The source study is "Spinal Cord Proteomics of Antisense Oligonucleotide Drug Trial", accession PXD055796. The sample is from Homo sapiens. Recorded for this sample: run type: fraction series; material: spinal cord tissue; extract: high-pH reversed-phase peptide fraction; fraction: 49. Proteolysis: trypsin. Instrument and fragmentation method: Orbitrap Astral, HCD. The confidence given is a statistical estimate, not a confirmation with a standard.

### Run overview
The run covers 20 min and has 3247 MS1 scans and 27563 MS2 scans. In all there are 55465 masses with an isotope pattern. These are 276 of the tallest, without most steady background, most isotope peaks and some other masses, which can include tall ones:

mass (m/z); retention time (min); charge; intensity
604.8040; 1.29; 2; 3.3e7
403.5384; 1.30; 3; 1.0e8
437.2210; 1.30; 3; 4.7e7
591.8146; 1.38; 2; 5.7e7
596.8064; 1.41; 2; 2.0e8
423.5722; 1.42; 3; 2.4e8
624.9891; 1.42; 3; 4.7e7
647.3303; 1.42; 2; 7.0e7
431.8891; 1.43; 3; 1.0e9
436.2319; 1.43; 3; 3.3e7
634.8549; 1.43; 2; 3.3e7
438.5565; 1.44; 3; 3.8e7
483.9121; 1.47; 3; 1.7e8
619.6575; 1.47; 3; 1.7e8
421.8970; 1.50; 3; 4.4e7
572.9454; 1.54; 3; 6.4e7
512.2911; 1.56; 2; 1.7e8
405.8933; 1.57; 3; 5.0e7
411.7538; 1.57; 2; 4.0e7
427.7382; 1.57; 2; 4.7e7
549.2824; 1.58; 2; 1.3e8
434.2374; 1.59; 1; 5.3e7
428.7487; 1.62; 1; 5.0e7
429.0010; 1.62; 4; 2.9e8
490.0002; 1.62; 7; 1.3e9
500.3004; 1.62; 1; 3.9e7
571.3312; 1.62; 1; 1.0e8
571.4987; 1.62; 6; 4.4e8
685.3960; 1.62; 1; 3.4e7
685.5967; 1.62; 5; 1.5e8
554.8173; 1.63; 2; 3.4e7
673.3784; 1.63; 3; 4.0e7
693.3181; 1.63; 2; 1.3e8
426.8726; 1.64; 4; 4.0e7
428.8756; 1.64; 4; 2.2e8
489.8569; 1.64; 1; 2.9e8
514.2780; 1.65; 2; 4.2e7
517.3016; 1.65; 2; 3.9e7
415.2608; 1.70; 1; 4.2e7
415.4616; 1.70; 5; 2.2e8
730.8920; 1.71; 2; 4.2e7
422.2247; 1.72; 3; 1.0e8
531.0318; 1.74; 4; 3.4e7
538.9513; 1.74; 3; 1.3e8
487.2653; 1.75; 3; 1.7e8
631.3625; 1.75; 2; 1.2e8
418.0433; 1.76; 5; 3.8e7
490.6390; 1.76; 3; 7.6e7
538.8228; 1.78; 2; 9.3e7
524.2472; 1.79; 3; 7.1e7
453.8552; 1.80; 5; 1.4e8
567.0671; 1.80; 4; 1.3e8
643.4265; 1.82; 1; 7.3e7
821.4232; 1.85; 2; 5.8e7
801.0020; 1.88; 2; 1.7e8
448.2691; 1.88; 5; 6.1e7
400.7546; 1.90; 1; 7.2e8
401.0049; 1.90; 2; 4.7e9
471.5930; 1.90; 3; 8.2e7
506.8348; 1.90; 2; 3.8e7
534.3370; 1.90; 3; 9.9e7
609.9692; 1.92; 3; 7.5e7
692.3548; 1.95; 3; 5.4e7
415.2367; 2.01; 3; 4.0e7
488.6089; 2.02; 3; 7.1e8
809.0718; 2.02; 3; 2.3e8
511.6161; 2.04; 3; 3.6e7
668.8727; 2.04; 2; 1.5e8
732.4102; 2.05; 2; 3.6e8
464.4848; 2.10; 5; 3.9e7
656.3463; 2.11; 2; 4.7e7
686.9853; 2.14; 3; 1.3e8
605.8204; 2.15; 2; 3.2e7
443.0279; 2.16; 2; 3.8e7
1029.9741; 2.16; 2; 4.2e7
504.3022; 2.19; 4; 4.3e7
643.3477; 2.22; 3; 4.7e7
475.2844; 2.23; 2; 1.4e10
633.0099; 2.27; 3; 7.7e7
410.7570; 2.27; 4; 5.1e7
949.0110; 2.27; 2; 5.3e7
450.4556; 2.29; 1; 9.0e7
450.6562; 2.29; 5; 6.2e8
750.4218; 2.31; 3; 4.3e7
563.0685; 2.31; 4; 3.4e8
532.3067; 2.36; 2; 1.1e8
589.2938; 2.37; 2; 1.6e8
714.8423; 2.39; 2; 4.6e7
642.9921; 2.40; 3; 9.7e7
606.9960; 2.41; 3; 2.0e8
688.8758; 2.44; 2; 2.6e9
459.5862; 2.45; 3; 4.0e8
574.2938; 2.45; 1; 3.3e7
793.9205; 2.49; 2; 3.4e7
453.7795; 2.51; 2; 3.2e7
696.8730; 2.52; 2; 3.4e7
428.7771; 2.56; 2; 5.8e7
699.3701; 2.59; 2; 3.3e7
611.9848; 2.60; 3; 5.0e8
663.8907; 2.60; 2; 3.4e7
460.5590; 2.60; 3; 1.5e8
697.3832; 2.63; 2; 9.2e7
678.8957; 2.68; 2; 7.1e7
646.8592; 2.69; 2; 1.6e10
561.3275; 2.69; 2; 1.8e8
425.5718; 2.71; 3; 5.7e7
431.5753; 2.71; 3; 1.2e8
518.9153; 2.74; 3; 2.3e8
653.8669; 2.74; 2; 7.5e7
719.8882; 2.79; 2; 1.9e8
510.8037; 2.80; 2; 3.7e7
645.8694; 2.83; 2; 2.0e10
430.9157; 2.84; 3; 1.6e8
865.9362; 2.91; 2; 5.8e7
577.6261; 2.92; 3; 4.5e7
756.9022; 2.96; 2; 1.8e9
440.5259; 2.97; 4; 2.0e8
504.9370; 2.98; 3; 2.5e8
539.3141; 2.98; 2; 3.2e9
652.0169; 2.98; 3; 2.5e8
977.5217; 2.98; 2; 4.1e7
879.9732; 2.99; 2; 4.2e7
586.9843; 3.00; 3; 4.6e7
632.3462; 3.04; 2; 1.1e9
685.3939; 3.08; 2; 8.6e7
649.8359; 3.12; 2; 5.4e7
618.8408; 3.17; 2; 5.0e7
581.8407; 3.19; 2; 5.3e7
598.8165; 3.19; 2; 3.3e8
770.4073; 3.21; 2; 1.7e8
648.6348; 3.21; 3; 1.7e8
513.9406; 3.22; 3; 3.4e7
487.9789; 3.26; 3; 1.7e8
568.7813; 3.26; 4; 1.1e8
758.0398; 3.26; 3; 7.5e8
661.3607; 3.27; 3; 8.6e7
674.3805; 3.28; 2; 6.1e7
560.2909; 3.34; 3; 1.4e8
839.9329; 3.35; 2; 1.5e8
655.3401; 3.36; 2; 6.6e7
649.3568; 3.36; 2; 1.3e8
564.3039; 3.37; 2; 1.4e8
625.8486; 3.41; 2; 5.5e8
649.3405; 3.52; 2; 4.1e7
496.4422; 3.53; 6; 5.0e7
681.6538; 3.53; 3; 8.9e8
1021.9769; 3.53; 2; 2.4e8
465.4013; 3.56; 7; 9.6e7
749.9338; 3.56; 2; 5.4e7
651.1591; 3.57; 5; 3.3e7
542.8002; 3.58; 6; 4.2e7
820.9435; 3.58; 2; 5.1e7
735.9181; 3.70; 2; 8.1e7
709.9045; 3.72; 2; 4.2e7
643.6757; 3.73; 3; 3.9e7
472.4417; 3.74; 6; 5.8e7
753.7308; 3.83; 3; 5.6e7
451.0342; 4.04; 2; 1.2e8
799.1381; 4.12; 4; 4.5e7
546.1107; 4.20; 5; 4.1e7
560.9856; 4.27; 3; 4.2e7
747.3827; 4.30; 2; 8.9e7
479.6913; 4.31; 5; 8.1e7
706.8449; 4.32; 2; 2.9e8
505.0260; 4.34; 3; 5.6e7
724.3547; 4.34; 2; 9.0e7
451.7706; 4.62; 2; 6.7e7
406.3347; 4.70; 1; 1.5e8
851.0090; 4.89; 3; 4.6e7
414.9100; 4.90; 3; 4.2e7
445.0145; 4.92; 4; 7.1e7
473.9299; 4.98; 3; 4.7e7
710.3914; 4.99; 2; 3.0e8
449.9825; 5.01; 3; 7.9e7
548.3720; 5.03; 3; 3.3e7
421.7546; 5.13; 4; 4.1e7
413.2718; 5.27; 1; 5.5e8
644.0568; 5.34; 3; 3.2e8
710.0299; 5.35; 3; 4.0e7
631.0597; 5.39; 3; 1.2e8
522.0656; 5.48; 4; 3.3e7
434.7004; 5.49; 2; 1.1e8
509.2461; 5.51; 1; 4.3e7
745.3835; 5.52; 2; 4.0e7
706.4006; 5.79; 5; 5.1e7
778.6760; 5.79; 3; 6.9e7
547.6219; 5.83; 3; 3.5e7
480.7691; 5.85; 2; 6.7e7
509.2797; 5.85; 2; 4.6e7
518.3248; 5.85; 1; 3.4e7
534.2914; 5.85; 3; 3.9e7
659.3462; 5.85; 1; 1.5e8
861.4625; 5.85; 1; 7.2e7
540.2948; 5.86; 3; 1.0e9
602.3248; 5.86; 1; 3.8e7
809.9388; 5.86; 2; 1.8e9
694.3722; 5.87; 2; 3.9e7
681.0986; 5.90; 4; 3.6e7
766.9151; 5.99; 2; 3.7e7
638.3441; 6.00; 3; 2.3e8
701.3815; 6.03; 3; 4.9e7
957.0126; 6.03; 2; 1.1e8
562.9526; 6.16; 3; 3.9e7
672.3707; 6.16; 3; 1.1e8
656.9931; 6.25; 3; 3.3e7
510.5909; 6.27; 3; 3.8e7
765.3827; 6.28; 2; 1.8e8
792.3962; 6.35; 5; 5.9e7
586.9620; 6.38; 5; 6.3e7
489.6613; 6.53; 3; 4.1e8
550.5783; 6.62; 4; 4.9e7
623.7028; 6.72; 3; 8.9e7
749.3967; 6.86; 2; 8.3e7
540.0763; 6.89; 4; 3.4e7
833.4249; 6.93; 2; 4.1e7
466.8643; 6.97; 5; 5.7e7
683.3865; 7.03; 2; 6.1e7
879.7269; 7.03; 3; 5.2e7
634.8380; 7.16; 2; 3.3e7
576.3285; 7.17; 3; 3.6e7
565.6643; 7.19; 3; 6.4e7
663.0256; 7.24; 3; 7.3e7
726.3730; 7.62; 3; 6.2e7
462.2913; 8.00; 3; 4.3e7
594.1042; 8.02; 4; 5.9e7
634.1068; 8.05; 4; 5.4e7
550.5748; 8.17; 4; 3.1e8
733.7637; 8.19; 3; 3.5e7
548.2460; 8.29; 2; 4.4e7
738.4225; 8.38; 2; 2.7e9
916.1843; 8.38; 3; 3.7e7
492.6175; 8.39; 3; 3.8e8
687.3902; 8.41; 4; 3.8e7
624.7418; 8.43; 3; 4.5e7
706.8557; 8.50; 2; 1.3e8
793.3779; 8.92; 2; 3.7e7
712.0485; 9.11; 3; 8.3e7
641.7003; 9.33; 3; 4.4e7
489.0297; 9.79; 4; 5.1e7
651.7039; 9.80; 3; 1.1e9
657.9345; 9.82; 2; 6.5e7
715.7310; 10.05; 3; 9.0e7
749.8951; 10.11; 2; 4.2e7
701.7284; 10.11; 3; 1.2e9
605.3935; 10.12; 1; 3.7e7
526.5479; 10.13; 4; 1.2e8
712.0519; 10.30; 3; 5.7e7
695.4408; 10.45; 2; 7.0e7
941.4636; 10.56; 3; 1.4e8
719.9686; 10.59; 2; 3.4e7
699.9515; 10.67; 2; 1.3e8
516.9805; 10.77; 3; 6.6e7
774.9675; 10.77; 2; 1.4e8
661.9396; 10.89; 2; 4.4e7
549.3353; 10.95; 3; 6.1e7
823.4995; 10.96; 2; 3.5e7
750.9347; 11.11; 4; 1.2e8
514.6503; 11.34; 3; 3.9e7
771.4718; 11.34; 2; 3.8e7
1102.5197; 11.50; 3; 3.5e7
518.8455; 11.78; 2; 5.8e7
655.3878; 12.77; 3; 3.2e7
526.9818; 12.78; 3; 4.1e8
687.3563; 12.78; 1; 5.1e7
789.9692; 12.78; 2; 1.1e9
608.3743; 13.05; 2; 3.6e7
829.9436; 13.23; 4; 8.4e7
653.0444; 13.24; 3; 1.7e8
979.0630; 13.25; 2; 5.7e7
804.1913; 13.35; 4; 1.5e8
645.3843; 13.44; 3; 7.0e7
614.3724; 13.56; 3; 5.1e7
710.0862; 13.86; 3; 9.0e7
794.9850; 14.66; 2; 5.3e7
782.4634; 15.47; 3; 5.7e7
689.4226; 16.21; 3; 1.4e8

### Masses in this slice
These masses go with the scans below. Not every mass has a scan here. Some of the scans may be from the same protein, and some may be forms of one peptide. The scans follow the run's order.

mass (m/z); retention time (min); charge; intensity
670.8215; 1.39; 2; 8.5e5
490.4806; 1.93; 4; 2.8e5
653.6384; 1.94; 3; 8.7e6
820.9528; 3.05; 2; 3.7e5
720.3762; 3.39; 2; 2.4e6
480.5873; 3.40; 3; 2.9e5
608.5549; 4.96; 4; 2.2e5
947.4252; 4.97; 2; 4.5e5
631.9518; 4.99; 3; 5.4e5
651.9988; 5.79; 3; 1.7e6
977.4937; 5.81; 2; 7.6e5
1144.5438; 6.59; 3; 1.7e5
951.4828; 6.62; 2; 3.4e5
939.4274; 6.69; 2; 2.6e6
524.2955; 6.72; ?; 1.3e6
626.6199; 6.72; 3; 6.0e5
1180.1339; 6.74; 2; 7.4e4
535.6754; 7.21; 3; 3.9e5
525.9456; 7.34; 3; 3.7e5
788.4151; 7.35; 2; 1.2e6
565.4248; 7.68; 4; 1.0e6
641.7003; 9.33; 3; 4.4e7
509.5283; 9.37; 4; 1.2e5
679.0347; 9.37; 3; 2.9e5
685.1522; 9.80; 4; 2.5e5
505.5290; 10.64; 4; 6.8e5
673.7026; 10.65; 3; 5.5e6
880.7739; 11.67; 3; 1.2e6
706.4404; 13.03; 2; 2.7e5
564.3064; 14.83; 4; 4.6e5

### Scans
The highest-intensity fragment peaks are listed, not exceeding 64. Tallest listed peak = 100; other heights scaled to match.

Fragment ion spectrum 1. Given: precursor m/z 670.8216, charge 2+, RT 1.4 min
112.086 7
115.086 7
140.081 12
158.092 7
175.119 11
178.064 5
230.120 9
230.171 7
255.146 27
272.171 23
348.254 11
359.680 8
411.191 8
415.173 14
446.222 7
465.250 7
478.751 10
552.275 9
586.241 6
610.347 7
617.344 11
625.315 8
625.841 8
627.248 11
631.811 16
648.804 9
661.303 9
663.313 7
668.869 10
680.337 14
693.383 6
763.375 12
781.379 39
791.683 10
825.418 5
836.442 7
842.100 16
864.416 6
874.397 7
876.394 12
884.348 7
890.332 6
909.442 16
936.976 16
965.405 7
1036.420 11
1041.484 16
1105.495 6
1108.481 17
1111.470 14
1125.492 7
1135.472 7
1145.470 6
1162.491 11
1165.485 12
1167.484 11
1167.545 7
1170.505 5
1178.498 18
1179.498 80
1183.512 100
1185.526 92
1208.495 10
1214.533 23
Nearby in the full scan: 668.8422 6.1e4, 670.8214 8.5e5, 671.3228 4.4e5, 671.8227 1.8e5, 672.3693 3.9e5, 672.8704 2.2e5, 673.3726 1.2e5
Peak identities: [(175.12, "y_1+"), (272.17, "y_2+"), (661.30, "y_5+"), (876.39, "y_7+"), (465.25, "b_1+"), (552.28, "b_2+"), (680.34, "b_3+"), (781.38, "b_4+"), (909.44, "b_5+"), (158.09, "y_1-NH3+"), (255.15, "y_2-NH3+"), (415.17, "y_3-NH3+"), (663.31, "b_3-NH3+"), (763.38, "b_4-H2O+"), (112.09, "Imm-R-NH3")]
First choice: [+304.2071]-C[+57.0215]SQTQC[+57.0215]PR
Posterior probability: 99%

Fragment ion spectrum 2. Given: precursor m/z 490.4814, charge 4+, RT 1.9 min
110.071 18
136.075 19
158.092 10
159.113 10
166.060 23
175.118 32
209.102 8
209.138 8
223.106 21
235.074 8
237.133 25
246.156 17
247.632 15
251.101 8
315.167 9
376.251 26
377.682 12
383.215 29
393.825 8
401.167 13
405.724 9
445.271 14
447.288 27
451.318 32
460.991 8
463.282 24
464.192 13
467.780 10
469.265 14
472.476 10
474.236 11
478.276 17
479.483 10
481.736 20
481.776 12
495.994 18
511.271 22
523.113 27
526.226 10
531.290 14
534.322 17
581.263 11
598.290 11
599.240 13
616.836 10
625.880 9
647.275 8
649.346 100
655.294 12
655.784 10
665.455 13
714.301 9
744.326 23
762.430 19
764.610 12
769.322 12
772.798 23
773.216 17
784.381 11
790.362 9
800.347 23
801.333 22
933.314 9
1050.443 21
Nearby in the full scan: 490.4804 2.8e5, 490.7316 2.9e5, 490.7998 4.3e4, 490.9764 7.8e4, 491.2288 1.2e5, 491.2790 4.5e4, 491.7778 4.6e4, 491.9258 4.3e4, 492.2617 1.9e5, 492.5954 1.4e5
Peak identities: [(175.12, "y_1+"), (246.16, "y_2+"), (383.22, "y_3+"), (511.27, "y_4+"), (800.35, "y_6+"), (1050.44, "y_8+"), (599.24, "y_9++"), (655.78, "y_10++"), (376.25, "b_1+"), (447.29, "b_2+"), (534.32, "b_3+"), (649.35, "b_4+"), (762.43, "b_5+"), (158.09, "y_1-NH3+"), (647.28, "y_10-NH3++"), (110.07, "Imm-H"), (136.08, "Imm-Y")]
First choice: [+304.2071]-AASDLM[+15.9949]SYC[+57.0215]EQHAR
Posterior probability: 99%

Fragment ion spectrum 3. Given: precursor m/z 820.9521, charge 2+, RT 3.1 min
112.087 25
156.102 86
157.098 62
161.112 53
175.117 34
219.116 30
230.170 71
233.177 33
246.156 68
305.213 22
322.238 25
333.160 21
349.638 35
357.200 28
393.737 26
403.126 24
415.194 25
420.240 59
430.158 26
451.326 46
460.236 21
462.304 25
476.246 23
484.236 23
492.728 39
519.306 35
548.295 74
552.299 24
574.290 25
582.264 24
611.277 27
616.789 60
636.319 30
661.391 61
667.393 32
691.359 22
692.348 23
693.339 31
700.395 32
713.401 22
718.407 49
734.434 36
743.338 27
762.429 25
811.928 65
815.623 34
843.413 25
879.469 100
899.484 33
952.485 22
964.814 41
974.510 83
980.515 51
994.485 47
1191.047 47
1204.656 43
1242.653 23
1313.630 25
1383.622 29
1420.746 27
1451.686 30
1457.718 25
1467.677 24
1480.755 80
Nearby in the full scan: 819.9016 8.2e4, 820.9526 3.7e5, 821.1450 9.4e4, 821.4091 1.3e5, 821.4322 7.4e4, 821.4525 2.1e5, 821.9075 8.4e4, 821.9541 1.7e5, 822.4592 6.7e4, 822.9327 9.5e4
Peak identities: [(667.39, "y_3+"), (879.47, "y_5+"), (980.52, "y_6+"), (420.24, "b_1+"), (548.30, "b_2+"), (661.39, "b_3+"), (762.43, "b_4+"), (974.51, "b_6+"), (734.43, "a_4+"), (305.21, "cleaved tag")]
First choice: [+304.2071]-DQLTPDESK[+304.2071]
Posterior probability: 99%

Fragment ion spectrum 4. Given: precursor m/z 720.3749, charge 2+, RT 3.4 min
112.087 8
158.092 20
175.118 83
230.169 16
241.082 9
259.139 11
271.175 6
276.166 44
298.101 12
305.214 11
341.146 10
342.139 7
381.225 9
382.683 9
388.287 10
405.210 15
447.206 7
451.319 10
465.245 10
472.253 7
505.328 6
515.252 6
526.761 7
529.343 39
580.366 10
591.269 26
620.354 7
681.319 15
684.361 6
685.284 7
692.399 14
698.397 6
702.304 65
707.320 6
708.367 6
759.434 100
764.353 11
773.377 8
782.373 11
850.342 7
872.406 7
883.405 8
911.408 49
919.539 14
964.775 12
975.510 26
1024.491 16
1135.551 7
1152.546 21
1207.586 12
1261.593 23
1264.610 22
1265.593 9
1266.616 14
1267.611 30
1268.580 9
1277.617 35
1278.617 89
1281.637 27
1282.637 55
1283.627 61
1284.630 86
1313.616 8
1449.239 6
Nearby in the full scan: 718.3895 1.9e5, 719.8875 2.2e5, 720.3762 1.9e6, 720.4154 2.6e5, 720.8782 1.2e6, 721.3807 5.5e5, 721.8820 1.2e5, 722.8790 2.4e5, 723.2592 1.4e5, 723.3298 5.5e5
Peak identities: [(175.12, "y_1+"), (529.34, "y_4+"), (759.43, "y_6+"), (975.51, "y_8+"), (465.25, "b_1+"), (681.32, "b_3+"), (782.37, "b_4+"), (911.41, "b_5+"), (1024.49, "b_6+"), (1152.55, "b_7+"), (158.09, "y_1-NH3+"), (271.18, "y_2-NH3+"), (764.35, "b_4-H2O+"), (112.09, "Imm-R-NH3"), (305.21, "cleaved tag")]
First choice: [+304.2071]-C[+57.0215]TDTELQLR
Posterior probability: 99%

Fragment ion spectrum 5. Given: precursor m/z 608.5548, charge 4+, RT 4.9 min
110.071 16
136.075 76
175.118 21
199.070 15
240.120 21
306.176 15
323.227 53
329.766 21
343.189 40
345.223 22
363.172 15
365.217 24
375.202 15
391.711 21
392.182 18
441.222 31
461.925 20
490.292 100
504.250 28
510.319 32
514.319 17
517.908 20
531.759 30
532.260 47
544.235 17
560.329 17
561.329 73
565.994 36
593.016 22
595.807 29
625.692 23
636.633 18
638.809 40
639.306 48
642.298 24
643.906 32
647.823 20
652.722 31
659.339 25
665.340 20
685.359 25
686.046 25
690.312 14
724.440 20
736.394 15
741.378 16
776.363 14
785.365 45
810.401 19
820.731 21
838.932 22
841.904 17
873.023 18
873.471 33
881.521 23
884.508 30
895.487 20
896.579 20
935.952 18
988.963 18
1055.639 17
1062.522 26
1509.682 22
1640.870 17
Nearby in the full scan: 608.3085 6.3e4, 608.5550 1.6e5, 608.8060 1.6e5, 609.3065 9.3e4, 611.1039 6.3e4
Peak identities: [(175.12, "y_1+"), (345.22, "y_3+"), (736.39, "y_6+"), (785.37, "y_13++"), (841.90, "y_14++"), (490.29, "b_2+"), (561.33, "b_3+"), (776.36, "y_13-H2O++"), (392.18, "int. YID"), (110.07, "Imm-H"), (136.08, "Imm-Y")]
First choice: [+304.2071]-NAAMGLEEETHAHYIDVAR
Posterior probability: 90%

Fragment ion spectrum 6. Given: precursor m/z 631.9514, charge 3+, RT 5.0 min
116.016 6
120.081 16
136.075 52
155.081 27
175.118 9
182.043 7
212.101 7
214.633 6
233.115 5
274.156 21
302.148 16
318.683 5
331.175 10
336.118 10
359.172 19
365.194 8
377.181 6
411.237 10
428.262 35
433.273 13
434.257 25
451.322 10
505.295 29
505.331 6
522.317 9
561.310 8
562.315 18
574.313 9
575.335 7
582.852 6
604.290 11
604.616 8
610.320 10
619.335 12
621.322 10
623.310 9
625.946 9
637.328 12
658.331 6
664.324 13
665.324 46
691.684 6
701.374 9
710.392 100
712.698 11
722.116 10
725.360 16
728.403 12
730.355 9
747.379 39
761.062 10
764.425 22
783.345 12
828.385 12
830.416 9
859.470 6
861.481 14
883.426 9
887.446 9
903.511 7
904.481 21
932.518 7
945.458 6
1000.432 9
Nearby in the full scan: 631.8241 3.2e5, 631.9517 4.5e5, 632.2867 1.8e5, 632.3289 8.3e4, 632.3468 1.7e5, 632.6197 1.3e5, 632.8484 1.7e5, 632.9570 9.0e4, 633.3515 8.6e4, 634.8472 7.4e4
Peak identities: [(175.12, "y_1+"), (428.26, "y_4+"), (214.63, "y_4++"), (575.34, "y_5+"), (747.38, "y_7+"), (434.26, "b_1+"), (505.30, "b_2+"), (665.32, "b_3+"), (828.39, "b_4+"), (1000.43, "b_6+"), (411.24, "y_4-NH3+"), (730.36, "y_7-NH3+"), (365.19, "y_7-H2O++"), (830.42, "y_8-CH4SO+"), (637.33, "a_3+"), (625.95, "prec-H2O+++"), (302.15, "int. GFP"), (336.12, "int. YGD"), (359.17, "int. GFPG"), (120.08, "Imm-F"), (136.08, "Imm-Y")]
First choice: [+304.2071]-EAC[+57.0215]YGDM[+15.9949]DGFPGVR
Posterior probability: 99%

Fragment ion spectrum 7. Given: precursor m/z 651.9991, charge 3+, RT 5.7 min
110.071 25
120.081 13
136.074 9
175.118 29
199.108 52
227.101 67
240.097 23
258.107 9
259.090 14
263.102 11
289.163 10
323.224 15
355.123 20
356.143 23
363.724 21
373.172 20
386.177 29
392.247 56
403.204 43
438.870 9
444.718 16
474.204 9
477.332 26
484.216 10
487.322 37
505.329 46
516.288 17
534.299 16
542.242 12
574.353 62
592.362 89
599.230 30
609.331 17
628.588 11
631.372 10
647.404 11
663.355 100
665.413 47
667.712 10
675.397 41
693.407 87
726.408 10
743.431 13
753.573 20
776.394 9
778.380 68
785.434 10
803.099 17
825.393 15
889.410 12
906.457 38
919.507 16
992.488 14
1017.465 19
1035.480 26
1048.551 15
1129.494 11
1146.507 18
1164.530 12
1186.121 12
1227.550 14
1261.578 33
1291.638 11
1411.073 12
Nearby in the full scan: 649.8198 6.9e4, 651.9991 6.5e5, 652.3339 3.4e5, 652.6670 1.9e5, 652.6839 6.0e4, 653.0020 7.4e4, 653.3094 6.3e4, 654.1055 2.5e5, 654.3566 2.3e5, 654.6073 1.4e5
Peak identities: [(175.12, "y_1+"), (289.16, "y_2+"), (403.20, "y_3+"), (516.29, "y_4+"), (663.36, "y_5+"), (778.38, "y_6+"), (1035.48, "y_8+"), (1164.53, "y_9+"), (1261.58, "y_10+"), (392.25, "b_1+"), (505.33, "b_2+"), (592.36, "b_3+"), (693.41, "b_4+"), (919.51, "b_6+"), (1048.55, "b_7+"), (1291.64, "b_9+"), (386.18, "y_3-NH3+"), (889.41, "y_7-NH3+"), (444.72, "y_7-H2O++"), (1017.47, "y_8-H2O+"), (1146.51, "y_9-H2O+"), (487.32, "b_2-H2O+"), (574.35, "b_3-H2O+"), (675.40, "b_4-H2O+"), (477.33, "a_2+"), (665.41, "a_4+"), (199.11, "int. TP"), (227.10, "int. PE"), (240.10, "int. EQ-H2O"), (258.11, "int. EQ"), (259.09, "int. EE"), (263.10, "int. DF"), (356.14, "int. PEE"), (599.23, "int. PEEQD"), (120.08, "Imm-F")]
First choice: [+304.2071]-SISTPEEQDFINNR
Posterior probability: 99%

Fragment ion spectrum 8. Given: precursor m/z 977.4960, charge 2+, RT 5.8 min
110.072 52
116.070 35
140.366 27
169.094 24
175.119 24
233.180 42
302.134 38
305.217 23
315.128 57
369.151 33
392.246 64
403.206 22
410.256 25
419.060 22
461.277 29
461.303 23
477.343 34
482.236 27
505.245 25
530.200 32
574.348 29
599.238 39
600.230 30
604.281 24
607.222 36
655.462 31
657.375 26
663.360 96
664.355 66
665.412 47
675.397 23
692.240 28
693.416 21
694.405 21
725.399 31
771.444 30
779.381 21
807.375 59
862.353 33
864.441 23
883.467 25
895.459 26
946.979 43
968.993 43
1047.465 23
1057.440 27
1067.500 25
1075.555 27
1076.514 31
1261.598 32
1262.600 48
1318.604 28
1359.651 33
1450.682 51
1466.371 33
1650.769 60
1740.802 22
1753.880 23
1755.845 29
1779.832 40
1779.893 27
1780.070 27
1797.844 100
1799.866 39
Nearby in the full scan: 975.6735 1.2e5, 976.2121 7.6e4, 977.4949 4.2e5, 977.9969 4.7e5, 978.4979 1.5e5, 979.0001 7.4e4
Same neutral mass as scan 7, at another charge and at about the same time. Shared peaks include scan 7's b_1+, b_4+, y_1+, y_3+, y_5+ and y_10+.
Peak identities: [(175.12, "y_1+"), (403.21, "y_3+"), (663.36, "y_5+"), (1261.60, "y_10+"), (392.25, "b_1+"), (693.42, "b_4+"), (1779.89, "b_13+"), (574.35, "b_3-H2O+"), (675.40, "b_4-H2O+"), (477.34, "a_2+"), (968.99, "prec-NH3++"), (305.22, "cleaved tag"), (1262.60, "y_10+ isotope")]
First choice: [+304.2071]-SISTPEEQDFINNR
Posterior probability: 60%

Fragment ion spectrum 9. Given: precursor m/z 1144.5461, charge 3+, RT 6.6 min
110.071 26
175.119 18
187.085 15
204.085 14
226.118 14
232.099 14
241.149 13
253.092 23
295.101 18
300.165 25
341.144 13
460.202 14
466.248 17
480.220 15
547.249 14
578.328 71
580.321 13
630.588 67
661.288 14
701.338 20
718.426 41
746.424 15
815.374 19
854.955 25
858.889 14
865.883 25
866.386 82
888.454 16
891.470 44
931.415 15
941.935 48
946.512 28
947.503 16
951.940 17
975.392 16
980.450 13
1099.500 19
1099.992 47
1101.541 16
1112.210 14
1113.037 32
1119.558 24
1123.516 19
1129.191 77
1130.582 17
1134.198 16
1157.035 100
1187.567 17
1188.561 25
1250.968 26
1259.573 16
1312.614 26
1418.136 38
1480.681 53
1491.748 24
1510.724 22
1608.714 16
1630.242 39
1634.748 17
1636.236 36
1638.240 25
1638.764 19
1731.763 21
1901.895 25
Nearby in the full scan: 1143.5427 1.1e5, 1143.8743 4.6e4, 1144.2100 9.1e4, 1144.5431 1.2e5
Peak identities: [(175.12, "y_1+"), (547.25, "y_4+"), (1187.57, "y_12+"), (865.88, "y_17++"), (578.33, "b_2+"), (746.42, "b_4+"), (946.51, "b_6+"), (941.94, "y_19-H2O++"), (1510.72, "b_12-H2O+"), (1113.04, "b_19-NH3++"), (718.43, "a_4+"), (110.07, "Imm-H"), (866.39, "y_17++ isotope"), (1188.56, "y_12+ isotope")]
First choice: [+304.2071]-C[+57.0215]LPAAEGDPQGQGLHDGSFGPASGTLGQEDR isolated at M+3
Posterior probability: 60%

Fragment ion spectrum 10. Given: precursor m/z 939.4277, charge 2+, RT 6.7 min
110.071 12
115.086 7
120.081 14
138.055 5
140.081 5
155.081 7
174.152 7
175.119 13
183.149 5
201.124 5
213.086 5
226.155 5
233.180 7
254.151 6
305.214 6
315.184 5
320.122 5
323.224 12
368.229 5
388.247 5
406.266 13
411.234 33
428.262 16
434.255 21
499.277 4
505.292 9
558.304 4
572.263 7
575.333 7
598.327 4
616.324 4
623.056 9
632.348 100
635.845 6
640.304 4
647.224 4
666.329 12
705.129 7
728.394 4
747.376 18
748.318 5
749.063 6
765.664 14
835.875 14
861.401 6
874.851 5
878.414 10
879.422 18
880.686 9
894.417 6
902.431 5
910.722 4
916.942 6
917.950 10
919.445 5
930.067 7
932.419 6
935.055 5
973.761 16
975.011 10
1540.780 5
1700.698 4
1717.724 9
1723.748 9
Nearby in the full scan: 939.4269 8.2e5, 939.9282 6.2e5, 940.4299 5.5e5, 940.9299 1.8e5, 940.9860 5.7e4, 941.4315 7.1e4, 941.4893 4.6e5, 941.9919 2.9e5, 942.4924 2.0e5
Against scan 6, the neutral mass is about 15.99 Da lighter. The peaks in common include that scan's b_1+, b_2+, y_1+, y_4+, y_5+ and y_7+.
Peak identities: [(175.12, "y_1+"), (428.26, "y_4+"), (575.33, "y_5+"), (632.35, "y_6+"), (747.38, "y_7+"), (878.41, "y_8+"), (434.26, "b_1+"), (505.29, "b_2+"), (411.23, "y_4-NH3+"), (558.30, "y_5-NH3+"), (406.27, "a_1+"), (155.08, "int. PG"), (254.15, "int. PGV"), (320.12, "int. DGF"), (120.08, "Imm-F"), (305.21, "cleaved tag")]
First choice: [+304.2071]-EAC[+57.0215]YGDMDGFPGVR
Posterior probability: 99%

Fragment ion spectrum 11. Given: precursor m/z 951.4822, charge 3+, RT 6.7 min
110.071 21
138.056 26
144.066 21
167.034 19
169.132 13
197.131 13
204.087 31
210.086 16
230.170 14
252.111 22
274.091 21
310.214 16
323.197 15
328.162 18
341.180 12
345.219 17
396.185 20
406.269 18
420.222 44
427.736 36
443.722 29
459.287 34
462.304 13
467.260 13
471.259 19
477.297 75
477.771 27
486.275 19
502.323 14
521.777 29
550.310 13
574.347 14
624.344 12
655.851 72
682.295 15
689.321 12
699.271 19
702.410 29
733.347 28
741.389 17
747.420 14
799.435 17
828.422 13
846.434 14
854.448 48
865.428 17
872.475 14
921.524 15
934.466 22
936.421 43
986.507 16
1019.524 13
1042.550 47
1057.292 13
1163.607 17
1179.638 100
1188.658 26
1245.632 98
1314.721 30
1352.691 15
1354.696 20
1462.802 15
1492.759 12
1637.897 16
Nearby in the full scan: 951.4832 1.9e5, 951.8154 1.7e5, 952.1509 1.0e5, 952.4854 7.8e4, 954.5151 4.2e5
Peak identities: [(420.22, "y_4+"), (733.35, "y_7+"), (846.43, "y_8+"), (1042.55, "y_10+"), (521.78, "y_10++"), (406.27, "b_1+"), (477.30, "b_2+"), (574.35, "b_3+"), (702.41, "b_5+"), (1188.66, "b_10+"), (828.42, "y_8-H2O+"), (1352.69, "y_13-NH3+"), (459.29, "b_2-H2O+"), (872.48, "b_7-H2O+"), (138.06, "oxonium HexNAc fragment"), (144.07, "oxonium HexNAc fragment"), (204.09, "oxonium HexNAc"), (274.09, "oxonium NeuAc-H2O"), (854.45, "Y1+++"), (1179.64, "Y0++"), (310.21, "int. PVL"), (328.16, "int. QAQ")]
First choice: [+304.2071]-TAPAGTSVQAQPVLPTDSASR + O-linked sugar of composition HexNAc1NeuAc1 (+494.175 Da) (site open)
Posterior probability: 90%

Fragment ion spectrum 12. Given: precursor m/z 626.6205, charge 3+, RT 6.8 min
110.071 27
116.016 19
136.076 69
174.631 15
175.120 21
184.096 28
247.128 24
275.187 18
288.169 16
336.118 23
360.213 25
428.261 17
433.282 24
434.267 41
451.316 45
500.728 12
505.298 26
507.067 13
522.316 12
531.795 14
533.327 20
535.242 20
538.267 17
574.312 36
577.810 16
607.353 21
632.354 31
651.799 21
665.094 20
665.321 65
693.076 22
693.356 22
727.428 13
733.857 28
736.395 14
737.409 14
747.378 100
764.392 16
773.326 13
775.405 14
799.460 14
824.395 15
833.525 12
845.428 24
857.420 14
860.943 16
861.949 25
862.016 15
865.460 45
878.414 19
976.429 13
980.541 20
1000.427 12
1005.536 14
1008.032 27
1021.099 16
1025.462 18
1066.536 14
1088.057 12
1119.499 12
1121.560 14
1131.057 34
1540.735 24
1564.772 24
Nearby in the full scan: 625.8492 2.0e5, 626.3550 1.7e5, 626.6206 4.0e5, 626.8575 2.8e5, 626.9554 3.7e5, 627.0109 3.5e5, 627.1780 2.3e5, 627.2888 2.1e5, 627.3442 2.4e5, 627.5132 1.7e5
The same neutral mass as scan 10, in a different charge state and at about the same time. Shared peaks include that scan's b_2+, y_1+, y_4+, y_6+, y_7+ and y_8+.
Peak identities: [(175.12, "y_1+"), (428.26, "y_4+"), (288.17, "y_5++"), (632.35, "y_6+"), (747.38, "y_7+"), (878.41, "y_8+"), (505.30, "b_2+"), (665.32, "b_3+"), (1000.43, "b_6+"), (976.43, "y_9-NH3+"), (336.12, "int. YGD"), (136.08, "Imm-Y")]
First choice: [+304.2071]-EAC[+57.0215]YGDMDGFPGVR
Posterior probability: 99%

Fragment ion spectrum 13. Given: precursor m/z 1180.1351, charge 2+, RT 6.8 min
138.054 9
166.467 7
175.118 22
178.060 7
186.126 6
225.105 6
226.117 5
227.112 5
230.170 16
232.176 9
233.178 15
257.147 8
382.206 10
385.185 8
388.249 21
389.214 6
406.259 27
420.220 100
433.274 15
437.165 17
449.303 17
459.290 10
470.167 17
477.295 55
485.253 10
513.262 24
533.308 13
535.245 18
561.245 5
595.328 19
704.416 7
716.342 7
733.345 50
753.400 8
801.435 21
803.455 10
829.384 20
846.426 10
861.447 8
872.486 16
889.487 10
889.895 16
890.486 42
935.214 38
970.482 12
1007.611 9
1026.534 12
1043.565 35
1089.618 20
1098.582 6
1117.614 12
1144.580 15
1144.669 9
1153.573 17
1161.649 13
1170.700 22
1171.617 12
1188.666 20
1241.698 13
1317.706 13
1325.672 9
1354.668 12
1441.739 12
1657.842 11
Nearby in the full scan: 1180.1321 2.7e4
Peak identities: [(175.12, "y_1+"), (420.22, "y_4+"), (535.25, "y_5+"), (733.35, "y_7+"), (846.43, "y_8+"), (406.26, "b_1+"), (477.30, "b_2+"), (803.46, "b_6+"), (890.49, "b_7+"), (1117.61, "b_9+"), (513.26, "y_10-NH3++"), (1153.57, "y_11-NH3+"), (459.29, "b_2-H2O+"), (872.49, "b_7-H2O+"), (1171.62, "b_10-NH3+"), (449.30, "a_2+"), (1089.62, "a_9+"), (226.12, "int. QP")]
First choice: [+304.2071]-TAPAGTSVQAQPVLPTDSASR isolated at M+1
Posterior probability: 99%

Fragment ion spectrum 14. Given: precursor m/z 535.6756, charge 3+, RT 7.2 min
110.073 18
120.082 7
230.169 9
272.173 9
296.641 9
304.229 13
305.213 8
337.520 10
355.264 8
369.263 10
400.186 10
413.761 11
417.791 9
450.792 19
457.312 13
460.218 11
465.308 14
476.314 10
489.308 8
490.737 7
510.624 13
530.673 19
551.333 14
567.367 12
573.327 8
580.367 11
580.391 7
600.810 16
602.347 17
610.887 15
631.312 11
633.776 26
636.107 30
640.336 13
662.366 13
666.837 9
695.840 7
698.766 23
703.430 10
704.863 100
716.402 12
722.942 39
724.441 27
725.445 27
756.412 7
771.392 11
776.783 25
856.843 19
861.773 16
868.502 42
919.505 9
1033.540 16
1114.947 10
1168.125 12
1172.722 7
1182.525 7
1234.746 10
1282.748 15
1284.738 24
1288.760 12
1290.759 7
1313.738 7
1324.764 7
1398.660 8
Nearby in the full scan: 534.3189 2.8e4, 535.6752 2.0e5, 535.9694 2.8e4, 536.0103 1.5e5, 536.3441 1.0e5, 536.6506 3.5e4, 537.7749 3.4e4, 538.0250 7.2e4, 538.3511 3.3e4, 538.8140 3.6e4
Peak identities: [(272.17, "y_2+"), (868.50, "y_7+"), (369.26, "b_1++"), (417.79, "b_2++"), (567.37, "b_4++"), (610.89, "b_5++"), (305.21, "cleaved tag")]
First choice: [+304.2071]-K[+304.2071]PWISLPR
Posterior probability: 60%

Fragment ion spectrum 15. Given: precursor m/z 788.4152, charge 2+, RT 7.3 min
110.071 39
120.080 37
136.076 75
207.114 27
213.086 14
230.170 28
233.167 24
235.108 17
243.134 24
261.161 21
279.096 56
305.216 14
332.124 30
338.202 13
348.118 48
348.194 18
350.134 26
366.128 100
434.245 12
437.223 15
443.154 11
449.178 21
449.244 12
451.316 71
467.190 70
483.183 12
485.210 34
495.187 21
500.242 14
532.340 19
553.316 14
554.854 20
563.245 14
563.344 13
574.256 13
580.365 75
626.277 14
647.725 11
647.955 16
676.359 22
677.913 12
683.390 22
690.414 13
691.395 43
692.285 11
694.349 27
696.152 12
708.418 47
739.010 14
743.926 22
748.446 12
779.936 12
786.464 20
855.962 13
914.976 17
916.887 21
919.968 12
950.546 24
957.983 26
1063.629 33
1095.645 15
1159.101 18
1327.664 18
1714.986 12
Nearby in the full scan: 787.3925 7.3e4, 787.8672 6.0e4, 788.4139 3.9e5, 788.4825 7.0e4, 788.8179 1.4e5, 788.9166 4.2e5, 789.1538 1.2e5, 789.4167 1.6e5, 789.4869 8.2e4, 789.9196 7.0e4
Peak identities: [(451.32, "y_1+"), (580.37, "y_2+"), (708.42, "y_3+"), (950.55, "y_5+"), (1063.63, "y_6+"), (279.10, "b_2+"), (366.13, "b_3+"), (626.28, "b_5+"), (690.41, "y_3-H2O+"), (691.40, "y_3-NH3+"), (348.12, "b_3-H2O+"), (495.19, "b_4-H2O+"), (235.11, "int. SF"), (243.13, "int. IE"), (261.16, "int. FI"), (332.12, "int. DSF-H2O"), (350.13, "int. DSF"), (120.08, "Imm-F"), (136.08, "Imm-Y")]
First choice: YDSFIELQEK[+304.2071]
Posterior probability: 99%

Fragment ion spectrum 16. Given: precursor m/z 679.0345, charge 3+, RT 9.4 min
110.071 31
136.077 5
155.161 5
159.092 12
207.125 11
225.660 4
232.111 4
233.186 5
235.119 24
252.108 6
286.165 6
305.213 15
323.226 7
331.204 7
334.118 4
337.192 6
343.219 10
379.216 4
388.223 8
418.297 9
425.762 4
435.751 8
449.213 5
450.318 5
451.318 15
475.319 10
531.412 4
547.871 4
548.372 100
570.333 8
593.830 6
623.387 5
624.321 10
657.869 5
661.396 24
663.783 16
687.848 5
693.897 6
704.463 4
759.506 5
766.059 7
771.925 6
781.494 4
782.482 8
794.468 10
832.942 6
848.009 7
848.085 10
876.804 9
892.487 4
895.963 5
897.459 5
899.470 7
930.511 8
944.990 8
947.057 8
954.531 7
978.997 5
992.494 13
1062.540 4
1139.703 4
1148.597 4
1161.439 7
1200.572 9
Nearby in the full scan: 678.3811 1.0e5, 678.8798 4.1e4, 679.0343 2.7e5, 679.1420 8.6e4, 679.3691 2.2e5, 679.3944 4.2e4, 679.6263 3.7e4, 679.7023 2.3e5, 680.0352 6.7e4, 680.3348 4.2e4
Peak identities: [(451.32, "y_1+"), (548.37, "y_2+"), (343.22, "y_3++"), (782.48, "y_4+"), (687.85, "y_8++"), (475.32, "b_2+"), (661.40, "b_3+"), (930.51, "b_5-CH4SO+"), (110.07, "Imm-H"), (159.09, "Imm-W"), (305.21, "cleaved tag")]
First choice: [+304.2071]-GIWM[+15.9949]WC[+57.0215]VPHPK[+304.2071]
Posterior probability: 98%

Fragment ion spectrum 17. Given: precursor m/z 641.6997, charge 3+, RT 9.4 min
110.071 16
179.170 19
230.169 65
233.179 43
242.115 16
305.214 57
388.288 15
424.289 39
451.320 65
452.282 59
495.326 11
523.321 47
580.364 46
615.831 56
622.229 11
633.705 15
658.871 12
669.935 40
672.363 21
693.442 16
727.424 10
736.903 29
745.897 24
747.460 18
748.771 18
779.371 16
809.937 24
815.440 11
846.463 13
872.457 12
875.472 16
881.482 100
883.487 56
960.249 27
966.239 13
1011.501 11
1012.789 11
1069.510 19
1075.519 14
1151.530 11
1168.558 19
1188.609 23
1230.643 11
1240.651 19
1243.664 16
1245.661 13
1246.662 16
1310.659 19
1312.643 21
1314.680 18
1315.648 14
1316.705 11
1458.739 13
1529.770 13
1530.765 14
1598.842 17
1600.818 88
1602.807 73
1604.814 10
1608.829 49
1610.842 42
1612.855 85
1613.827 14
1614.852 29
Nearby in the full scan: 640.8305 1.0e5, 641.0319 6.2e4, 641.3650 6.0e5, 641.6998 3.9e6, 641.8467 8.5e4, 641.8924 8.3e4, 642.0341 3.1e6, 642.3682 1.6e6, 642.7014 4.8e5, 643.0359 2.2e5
Peak identities: no assignments
First choice: none found

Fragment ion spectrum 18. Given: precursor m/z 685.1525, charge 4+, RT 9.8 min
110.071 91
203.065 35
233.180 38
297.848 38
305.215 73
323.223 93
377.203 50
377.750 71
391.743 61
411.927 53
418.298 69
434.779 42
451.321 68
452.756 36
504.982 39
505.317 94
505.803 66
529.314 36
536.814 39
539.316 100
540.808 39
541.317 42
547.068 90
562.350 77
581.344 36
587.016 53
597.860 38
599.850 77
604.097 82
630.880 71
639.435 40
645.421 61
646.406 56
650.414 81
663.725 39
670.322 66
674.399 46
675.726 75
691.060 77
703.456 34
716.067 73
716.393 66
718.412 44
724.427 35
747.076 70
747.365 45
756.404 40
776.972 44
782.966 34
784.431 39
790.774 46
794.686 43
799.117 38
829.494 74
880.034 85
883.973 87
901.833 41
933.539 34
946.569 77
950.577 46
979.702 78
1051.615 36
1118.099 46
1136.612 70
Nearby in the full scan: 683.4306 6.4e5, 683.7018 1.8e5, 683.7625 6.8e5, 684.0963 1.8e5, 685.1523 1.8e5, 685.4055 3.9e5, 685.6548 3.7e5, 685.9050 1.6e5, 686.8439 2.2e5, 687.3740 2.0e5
Peak identities: [(451.32, "y_1+"), (650.41, "y_3+"), (933.54, "y_5+"), (540.81, "y_6++"), (418.30, "b_1+"), (645.42, "b_4+"), (391.74, "b_5++"), (505.80, "b_7++"), (541.32, "b_8++"), (505.32, "b_9+++"), (829.49, "b_11++"), (776.97, "b_10-H2O++"), (724.43, "int. K[+304.2071]GSF"), (110.07, "Imm-H"), (305.22, "cleaved tag")]
First choice: [+304.2071]-ILGGHLDAK[+304.2071]GSFPWQAK[+304.2071]
Posterior probability: 99%

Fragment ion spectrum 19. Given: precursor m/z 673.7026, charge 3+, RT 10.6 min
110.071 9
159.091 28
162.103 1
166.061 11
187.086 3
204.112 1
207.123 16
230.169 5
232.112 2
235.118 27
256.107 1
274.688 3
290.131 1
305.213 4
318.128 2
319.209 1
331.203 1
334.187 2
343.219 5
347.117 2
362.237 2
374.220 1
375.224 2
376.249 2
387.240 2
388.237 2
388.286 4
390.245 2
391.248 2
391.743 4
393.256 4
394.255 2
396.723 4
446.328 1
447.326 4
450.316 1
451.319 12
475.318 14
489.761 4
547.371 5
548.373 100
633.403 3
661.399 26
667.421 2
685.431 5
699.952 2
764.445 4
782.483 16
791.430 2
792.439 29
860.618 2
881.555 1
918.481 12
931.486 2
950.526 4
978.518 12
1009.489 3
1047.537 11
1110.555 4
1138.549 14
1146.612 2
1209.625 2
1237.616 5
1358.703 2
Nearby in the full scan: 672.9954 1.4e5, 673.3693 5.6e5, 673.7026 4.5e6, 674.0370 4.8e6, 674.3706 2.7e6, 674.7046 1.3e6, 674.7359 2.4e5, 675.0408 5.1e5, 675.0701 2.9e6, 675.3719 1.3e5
Compared with scan 16, this peptide measures about 16.00 Da lighter. Recurring here: scan 16's b_2+, b_3+, y_1+, y_2+, y_3++ and y_4+.
Peak identities: [(451.32, "y_1+"), (548.37, "y_2+"), (274.69, "y_2++"), (685.43, "y_3+"), (343.22, "y_3++"), (782.48, "y_4+"), (391.74, "y_4++"), (881.56, "y_5+"), (1358.70, "y_8+"), (362.24, "b_1+"), (475.32, "b_2+"), (661.40, "b_3+"), (792.44, "b_4+"), (978.52, "b_5+"), (1138.55, "b_6+"), (1237.62, "b_7+"), (667.42, "y_3-H2O+"), (447.33, "a_2+"), (633.40, "a_3+"), (764.45, "a_4+"), (950.53, "a_5+"), (1110.56, "a_6+"), (1209.63, "a_7+"), (207.12, "int. PH-CO"), (235.12, "int. PH"), (290.13, "int. WM-CO"), (318.13, "int. WM"), (334.19, "int. VPH"), (347.12, "int. WC[+57.0215]"), (110.07, "Imm-H"), (159.09, "Imm-W"), (305.21, "cleaved tag")]
First choice: [+304.2071]-GIWMWC[+57.0215]VPHPK[+304.2071]
Posterior probability: 99%

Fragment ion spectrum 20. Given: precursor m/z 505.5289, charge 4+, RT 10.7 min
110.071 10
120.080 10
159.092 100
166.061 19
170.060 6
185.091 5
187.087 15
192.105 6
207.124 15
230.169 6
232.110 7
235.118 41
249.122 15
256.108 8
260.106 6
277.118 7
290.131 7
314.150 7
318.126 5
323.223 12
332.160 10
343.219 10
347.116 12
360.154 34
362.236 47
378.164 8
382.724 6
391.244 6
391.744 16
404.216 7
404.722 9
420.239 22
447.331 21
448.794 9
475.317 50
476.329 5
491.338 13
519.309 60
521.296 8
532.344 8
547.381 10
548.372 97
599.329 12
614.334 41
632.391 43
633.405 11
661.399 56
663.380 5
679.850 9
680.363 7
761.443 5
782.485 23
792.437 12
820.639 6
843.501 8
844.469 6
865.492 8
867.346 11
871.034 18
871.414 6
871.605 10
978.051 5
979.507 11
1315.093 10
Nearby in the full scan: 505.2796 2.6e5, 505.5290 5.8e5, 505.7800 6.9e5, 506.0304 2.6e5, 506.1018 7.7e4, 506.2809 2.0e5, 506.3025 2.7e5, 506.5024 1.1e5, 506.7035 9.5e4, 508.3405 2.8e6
The same neutral mass as scan 19, at another charge and at about the same time. Shared peaks include that scan's b_1+, b_2+, b_3+, b_4+, y_2+, y_3++, y_4+ and y_4++.
Peak identities: [(548.37, "y_2+"), (343.22, "y_3++"), (782.49, "y_4+"), (391.74, "y_4++"), (521.30, "y_6++"), (614.33, "y_7++"), (679.85, "y_8++"), (362.24, "b_1+"), (475.32, "b_2+"), (661.40, "b_3+"), (792.44, "b_4+"), (633.41, "a_3+"), (207.12, "int. PH-CO"), (232.11, "int. C[+57.0215]V-CO"), (235.12, "int. PH"), (260.11, "int. C[+57.0215]V"), (290.13, "int. WM-CO"), (318.13, "int. WM"), (347.12, "int. WC[+57.0215]"), (110.07, "Imm-H"), (159.09, "Imm-W")]
First choice: [+304.2071]-GIWMWC[+57.0215]VPHPK[+304.2071]
Posterior probability: 99%

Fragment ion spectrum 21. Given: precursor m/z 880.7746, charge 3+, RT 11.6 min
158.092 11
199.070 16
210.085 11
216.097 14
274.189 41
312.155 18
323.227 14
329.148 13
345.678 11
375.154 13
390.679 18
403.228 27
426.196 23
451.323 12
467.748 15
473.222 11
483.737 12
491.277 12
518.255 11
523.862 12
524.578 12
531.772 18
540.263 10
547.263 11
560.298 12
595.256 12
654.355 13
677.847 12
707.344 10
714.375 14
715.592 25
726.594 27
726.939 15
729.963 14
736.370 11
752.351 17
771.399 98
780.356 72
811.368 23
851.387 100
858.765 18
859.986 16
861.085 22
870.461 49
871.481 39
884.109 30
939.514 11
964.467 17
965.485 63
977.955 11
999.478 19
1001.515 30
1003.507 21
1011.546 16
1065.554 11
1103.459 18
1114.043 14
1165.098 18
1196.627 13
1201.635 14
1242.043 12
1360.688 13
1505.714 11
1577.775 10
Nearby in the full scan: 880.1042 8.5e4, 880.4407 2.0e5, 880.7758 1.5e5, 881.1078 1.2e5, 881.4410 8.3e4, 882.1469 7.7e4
Peak identities: no assignments
First choice: unidentified
Seems to contain ions of: [+304.2071]-EGC[+57.0215]EAIVDTGTSLMVGPVDEVR/3 at m/z 880.10, with y_2+ 274.19, y_3+ 403.23, b_2+ 491.28, y_4+ 518.26, y_6+ 714.38, y_7+ 771.40, b_4+ 780.36, b_5+ 851.39, b_6+ 964.47, y_9+ 1001.52

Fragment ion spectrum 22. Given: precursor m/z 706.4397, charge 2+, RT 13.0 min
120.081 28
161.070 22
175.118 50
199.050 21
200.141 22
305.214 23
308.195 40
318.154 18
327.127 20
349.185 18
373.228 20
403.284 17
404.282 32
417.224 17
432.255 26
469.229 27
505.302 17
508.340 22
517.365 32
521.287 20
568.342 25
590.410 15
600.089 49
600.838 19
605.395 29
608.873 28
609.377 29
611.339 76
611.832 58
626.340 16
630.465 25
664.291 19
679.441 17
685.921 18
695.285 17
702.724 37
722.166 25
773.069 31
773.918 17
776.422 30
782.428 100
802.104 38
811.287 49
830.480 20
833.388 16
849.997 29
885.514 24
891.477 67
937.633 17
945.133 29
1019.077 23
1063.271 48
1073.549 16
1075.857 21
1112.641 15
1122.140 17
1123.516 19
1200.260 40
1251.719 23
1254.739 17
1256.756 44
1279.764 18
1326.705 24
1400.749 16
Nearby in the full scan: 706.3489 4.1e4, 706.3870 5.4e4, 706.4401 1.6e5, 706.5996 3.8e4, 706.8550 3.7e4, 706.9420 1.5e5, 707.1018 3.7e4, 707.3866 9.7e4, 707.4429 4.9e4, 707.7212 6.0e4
Peak identities: [(175.12, "y_1+"), (782.43, "y_6+"), (404.28, "b_1+"), (517.37, "b_2+"), (937.63, "b_6+"), (305.21, "cleaved tag")]
First choice: [+304.2071]-VLLPPLWNR
Posterior probability: 90%

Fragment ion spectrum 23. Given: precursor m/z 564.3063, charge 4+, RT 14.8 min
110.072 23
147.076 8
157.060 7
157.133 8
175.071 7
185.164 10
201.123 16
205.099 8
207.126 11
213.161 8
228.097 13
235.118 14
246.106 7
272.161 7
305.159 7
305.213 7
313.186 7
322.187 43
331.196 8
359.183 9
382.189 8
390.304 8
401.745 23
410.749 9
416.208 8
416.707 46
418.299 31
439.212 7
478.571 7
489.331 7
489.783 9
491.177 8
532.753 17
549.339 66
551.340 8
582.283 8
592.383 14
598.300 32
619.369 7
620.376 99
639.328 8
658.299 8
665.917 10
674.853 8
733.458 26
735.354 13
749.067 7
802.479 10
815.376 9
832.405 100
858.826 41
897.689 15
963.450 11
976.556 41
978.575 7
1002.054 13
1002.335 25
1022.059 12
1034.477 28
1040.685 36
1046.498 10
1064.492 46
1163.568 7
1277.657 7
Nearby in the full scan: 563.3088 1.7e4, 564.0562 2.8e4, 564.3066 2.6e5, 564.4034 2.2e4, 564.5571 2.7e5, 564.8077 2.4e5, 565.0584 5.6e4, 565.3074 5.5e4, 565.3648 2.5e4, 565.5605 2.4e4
Peak identities: [(322.19, "y_2+"), (598.30, "y_4+"), (735.35, "y_5+"), (832.41, "y_6+"), (416.71, "y_6++"), (963.45, "y_7+"), (1064.49, "y_8+"), (532.75, "y_8++"), (1163.57, "y_9+"), (582.28, "y_9++"), (418.30, "b_1+"), (549.34, "b_2+"), (620.38, "b_3+"), (733.46, "b_4+"), (978.58, "b_7+"), (305.16, "y_2-NH3+"), (359.18, "y_5-H2O++"), (815.38, "y_6-NH3+"), (1046.50, "y_8-H2O+"), (802.48, "b_5-H2O+"), (390.30, "a_1+"), (592.38, "a_3+"), (147.08, "int. SS-CO"), (157.06, "int. SS-H2O"), (175.07, "int. SS"), (185.16, "int. IV-CO"), (201.12, "int. LS"), (207.13, "int. PH-CO"), (213.16, "int. IV"), (228.10, "int. SSA-H2O"), (235.12, "int. PH"), (246.11, "int. SSA"), (272.16, "int. ALS"), (382.19, "int. PHF"), (658.30, "int. PHFEF"), (110.07, "Imm-H"), (305.21, "cleaved tag")]
First choice: [+304.2071]-LMALSSAIVTMPHFEFR
Posterior probability: 99%

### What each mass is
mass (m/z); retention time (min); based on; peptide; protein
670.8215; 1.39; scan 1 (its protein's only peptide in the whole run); [+304.2071]-C[+57.0215]SQTQC[+57.0215]PR; PML (rests on one peptide)
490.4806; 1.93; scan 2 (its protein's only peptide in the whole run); [+304.2071]-AASDLM[+15.9949]SYC[+57.0215]EQHAR; GNG7 (rests on one peptide)
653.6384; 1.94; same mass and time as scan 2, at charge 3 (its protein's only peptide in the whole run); [+304.2071]-AASDLM[+15.9949]SYC[+57.0215]EQHAR; GNG7 (rests on one peptide)
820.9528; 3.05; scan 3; [+304.2071]-DQLTPDESK[+304.2071]; RCN1
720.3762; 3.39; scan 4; [+304.2071]-C[+57.0215]TDTELQLR; PREX1
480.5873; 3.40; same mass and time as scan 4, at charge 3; [+304.2071]-C[+57.0215]TDTELQLR; PREX1
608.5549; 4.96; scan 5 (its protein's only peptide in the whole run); [+304.2071]-NAAMGLEEETHAHYIDVAR; SMG1 (rests on one peptide)
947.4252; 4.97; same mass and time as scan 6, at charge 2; [+304.2071]-EAC[+57.0215]YGDM[+15.9949]DGFPGVR; BCAN
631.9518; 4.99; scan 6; [+304.2071]-EAC[+57.0215]YGDM[+15.9949]DGFPGVR; BCAN
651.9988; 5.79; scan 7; [+304.2071]-SISTPEEQDFINNR; BCAN
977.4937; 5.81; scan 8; [+304.2071]-SISTPEEQDFINNR (uncertain); BCAN, if the peptide is right
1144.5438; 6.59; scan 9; [+304.2071]-C[+57.0215]LPAAEGDPQGQGLHDGSFGPASGTLGQEDR isolated at M+3 (uncertain); PREX1, if the peptide is right
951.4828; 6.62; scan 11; [+304.2071]-TAPAGTSVQAQPVLPTDSASR, carrying O-linked sugar of composition HexNAc1NeuAc1 (+494.175 Da) at an undetermined site; BCAN
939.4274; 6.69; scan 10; [+304.2071]-EAC[+57.0215]YGDMDGFPGVR; BCAN
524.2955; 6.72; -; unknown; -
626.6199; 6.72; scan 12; [+304.2071]-EAC[+57.0215]YGDMDGFPGVR; BCAN
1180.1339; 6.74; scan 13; [+304.2071]-TAPAGTSVQAQPVLPTDSASR isolated at M+1; BCAN
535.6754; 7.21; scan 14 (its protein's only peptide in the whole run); [+304.2071]-K[+304.2071]PWISLPR (uncertain); RPS4X (or a close relative), if the peptide is right (rests on one peptide)
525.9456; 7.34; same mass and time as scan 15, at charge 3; YDSFIELQEK[+304.2071]; FARSB
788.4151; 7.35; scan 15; YDSFIELQEK[+304.2071]; FARSB
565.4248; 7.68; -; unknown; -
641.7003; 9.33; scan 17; unknown; -
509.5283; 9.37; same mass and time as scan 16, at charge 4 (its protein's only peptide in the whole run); [+304.2071]-GIWM[+15.9949]WC[+57.0215]VPHPK[+304.2071]; GBP1 (or a close relative) (rests on one peptide)
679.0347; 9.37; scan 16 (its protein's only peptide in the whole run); [+304.2071]-GIWM[+15.9949]WC[+57.0215]VPHPK[+304.2071]; GBP1 (or a close relative) (rests on one peptide)
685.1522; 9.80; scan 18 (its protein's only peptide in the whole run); [+304.2071]-ILGGHLDAK[+304.2071]GSFPWQAK[+304.2071]; HP (or a close relative) (rests on one peptide)
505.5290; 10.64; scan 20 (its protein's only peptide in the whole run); [+304.2071]-GIWMWC[+57.0215]VPHPK[+304.2071]; GBP1 (or a close relative) (rests on one peptide)
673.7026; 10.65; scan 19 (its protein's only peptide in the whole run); [+304.2071]-GIWMWC[+57.0215]VPHPK[+304.2071]; GBP1 (or a close relative) (rests on one peptide)
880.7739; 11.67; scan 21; unknown; -
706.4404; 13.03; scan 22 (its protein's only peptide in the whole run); [+304.2071]-VLLPPLWNR; WDFY4 (rests on one peptide)
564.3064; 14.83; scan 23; [+304.2071]-LMALSSAIVTMPHFEFR; PREX1

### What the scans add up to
- Scans 4 and 23: 2 peptides of Phosphatidylinositol 3,4,5-trisphosphate-dependent Rac exchanger 1 protein (PREX1, Q8TCU6). These scans cover residues 904-920 and 1314-1322 of its 1659 residues. Scan 9 may belong here too.
- Scans 6, 7, 10, 11, 12 and 13: 3 peptides of Brevican core protein (BCAN, Q96GW7). These scans cover residues 222-235, 618-638 and 725-738 of its 911 residues. Scan 8 may belong here too.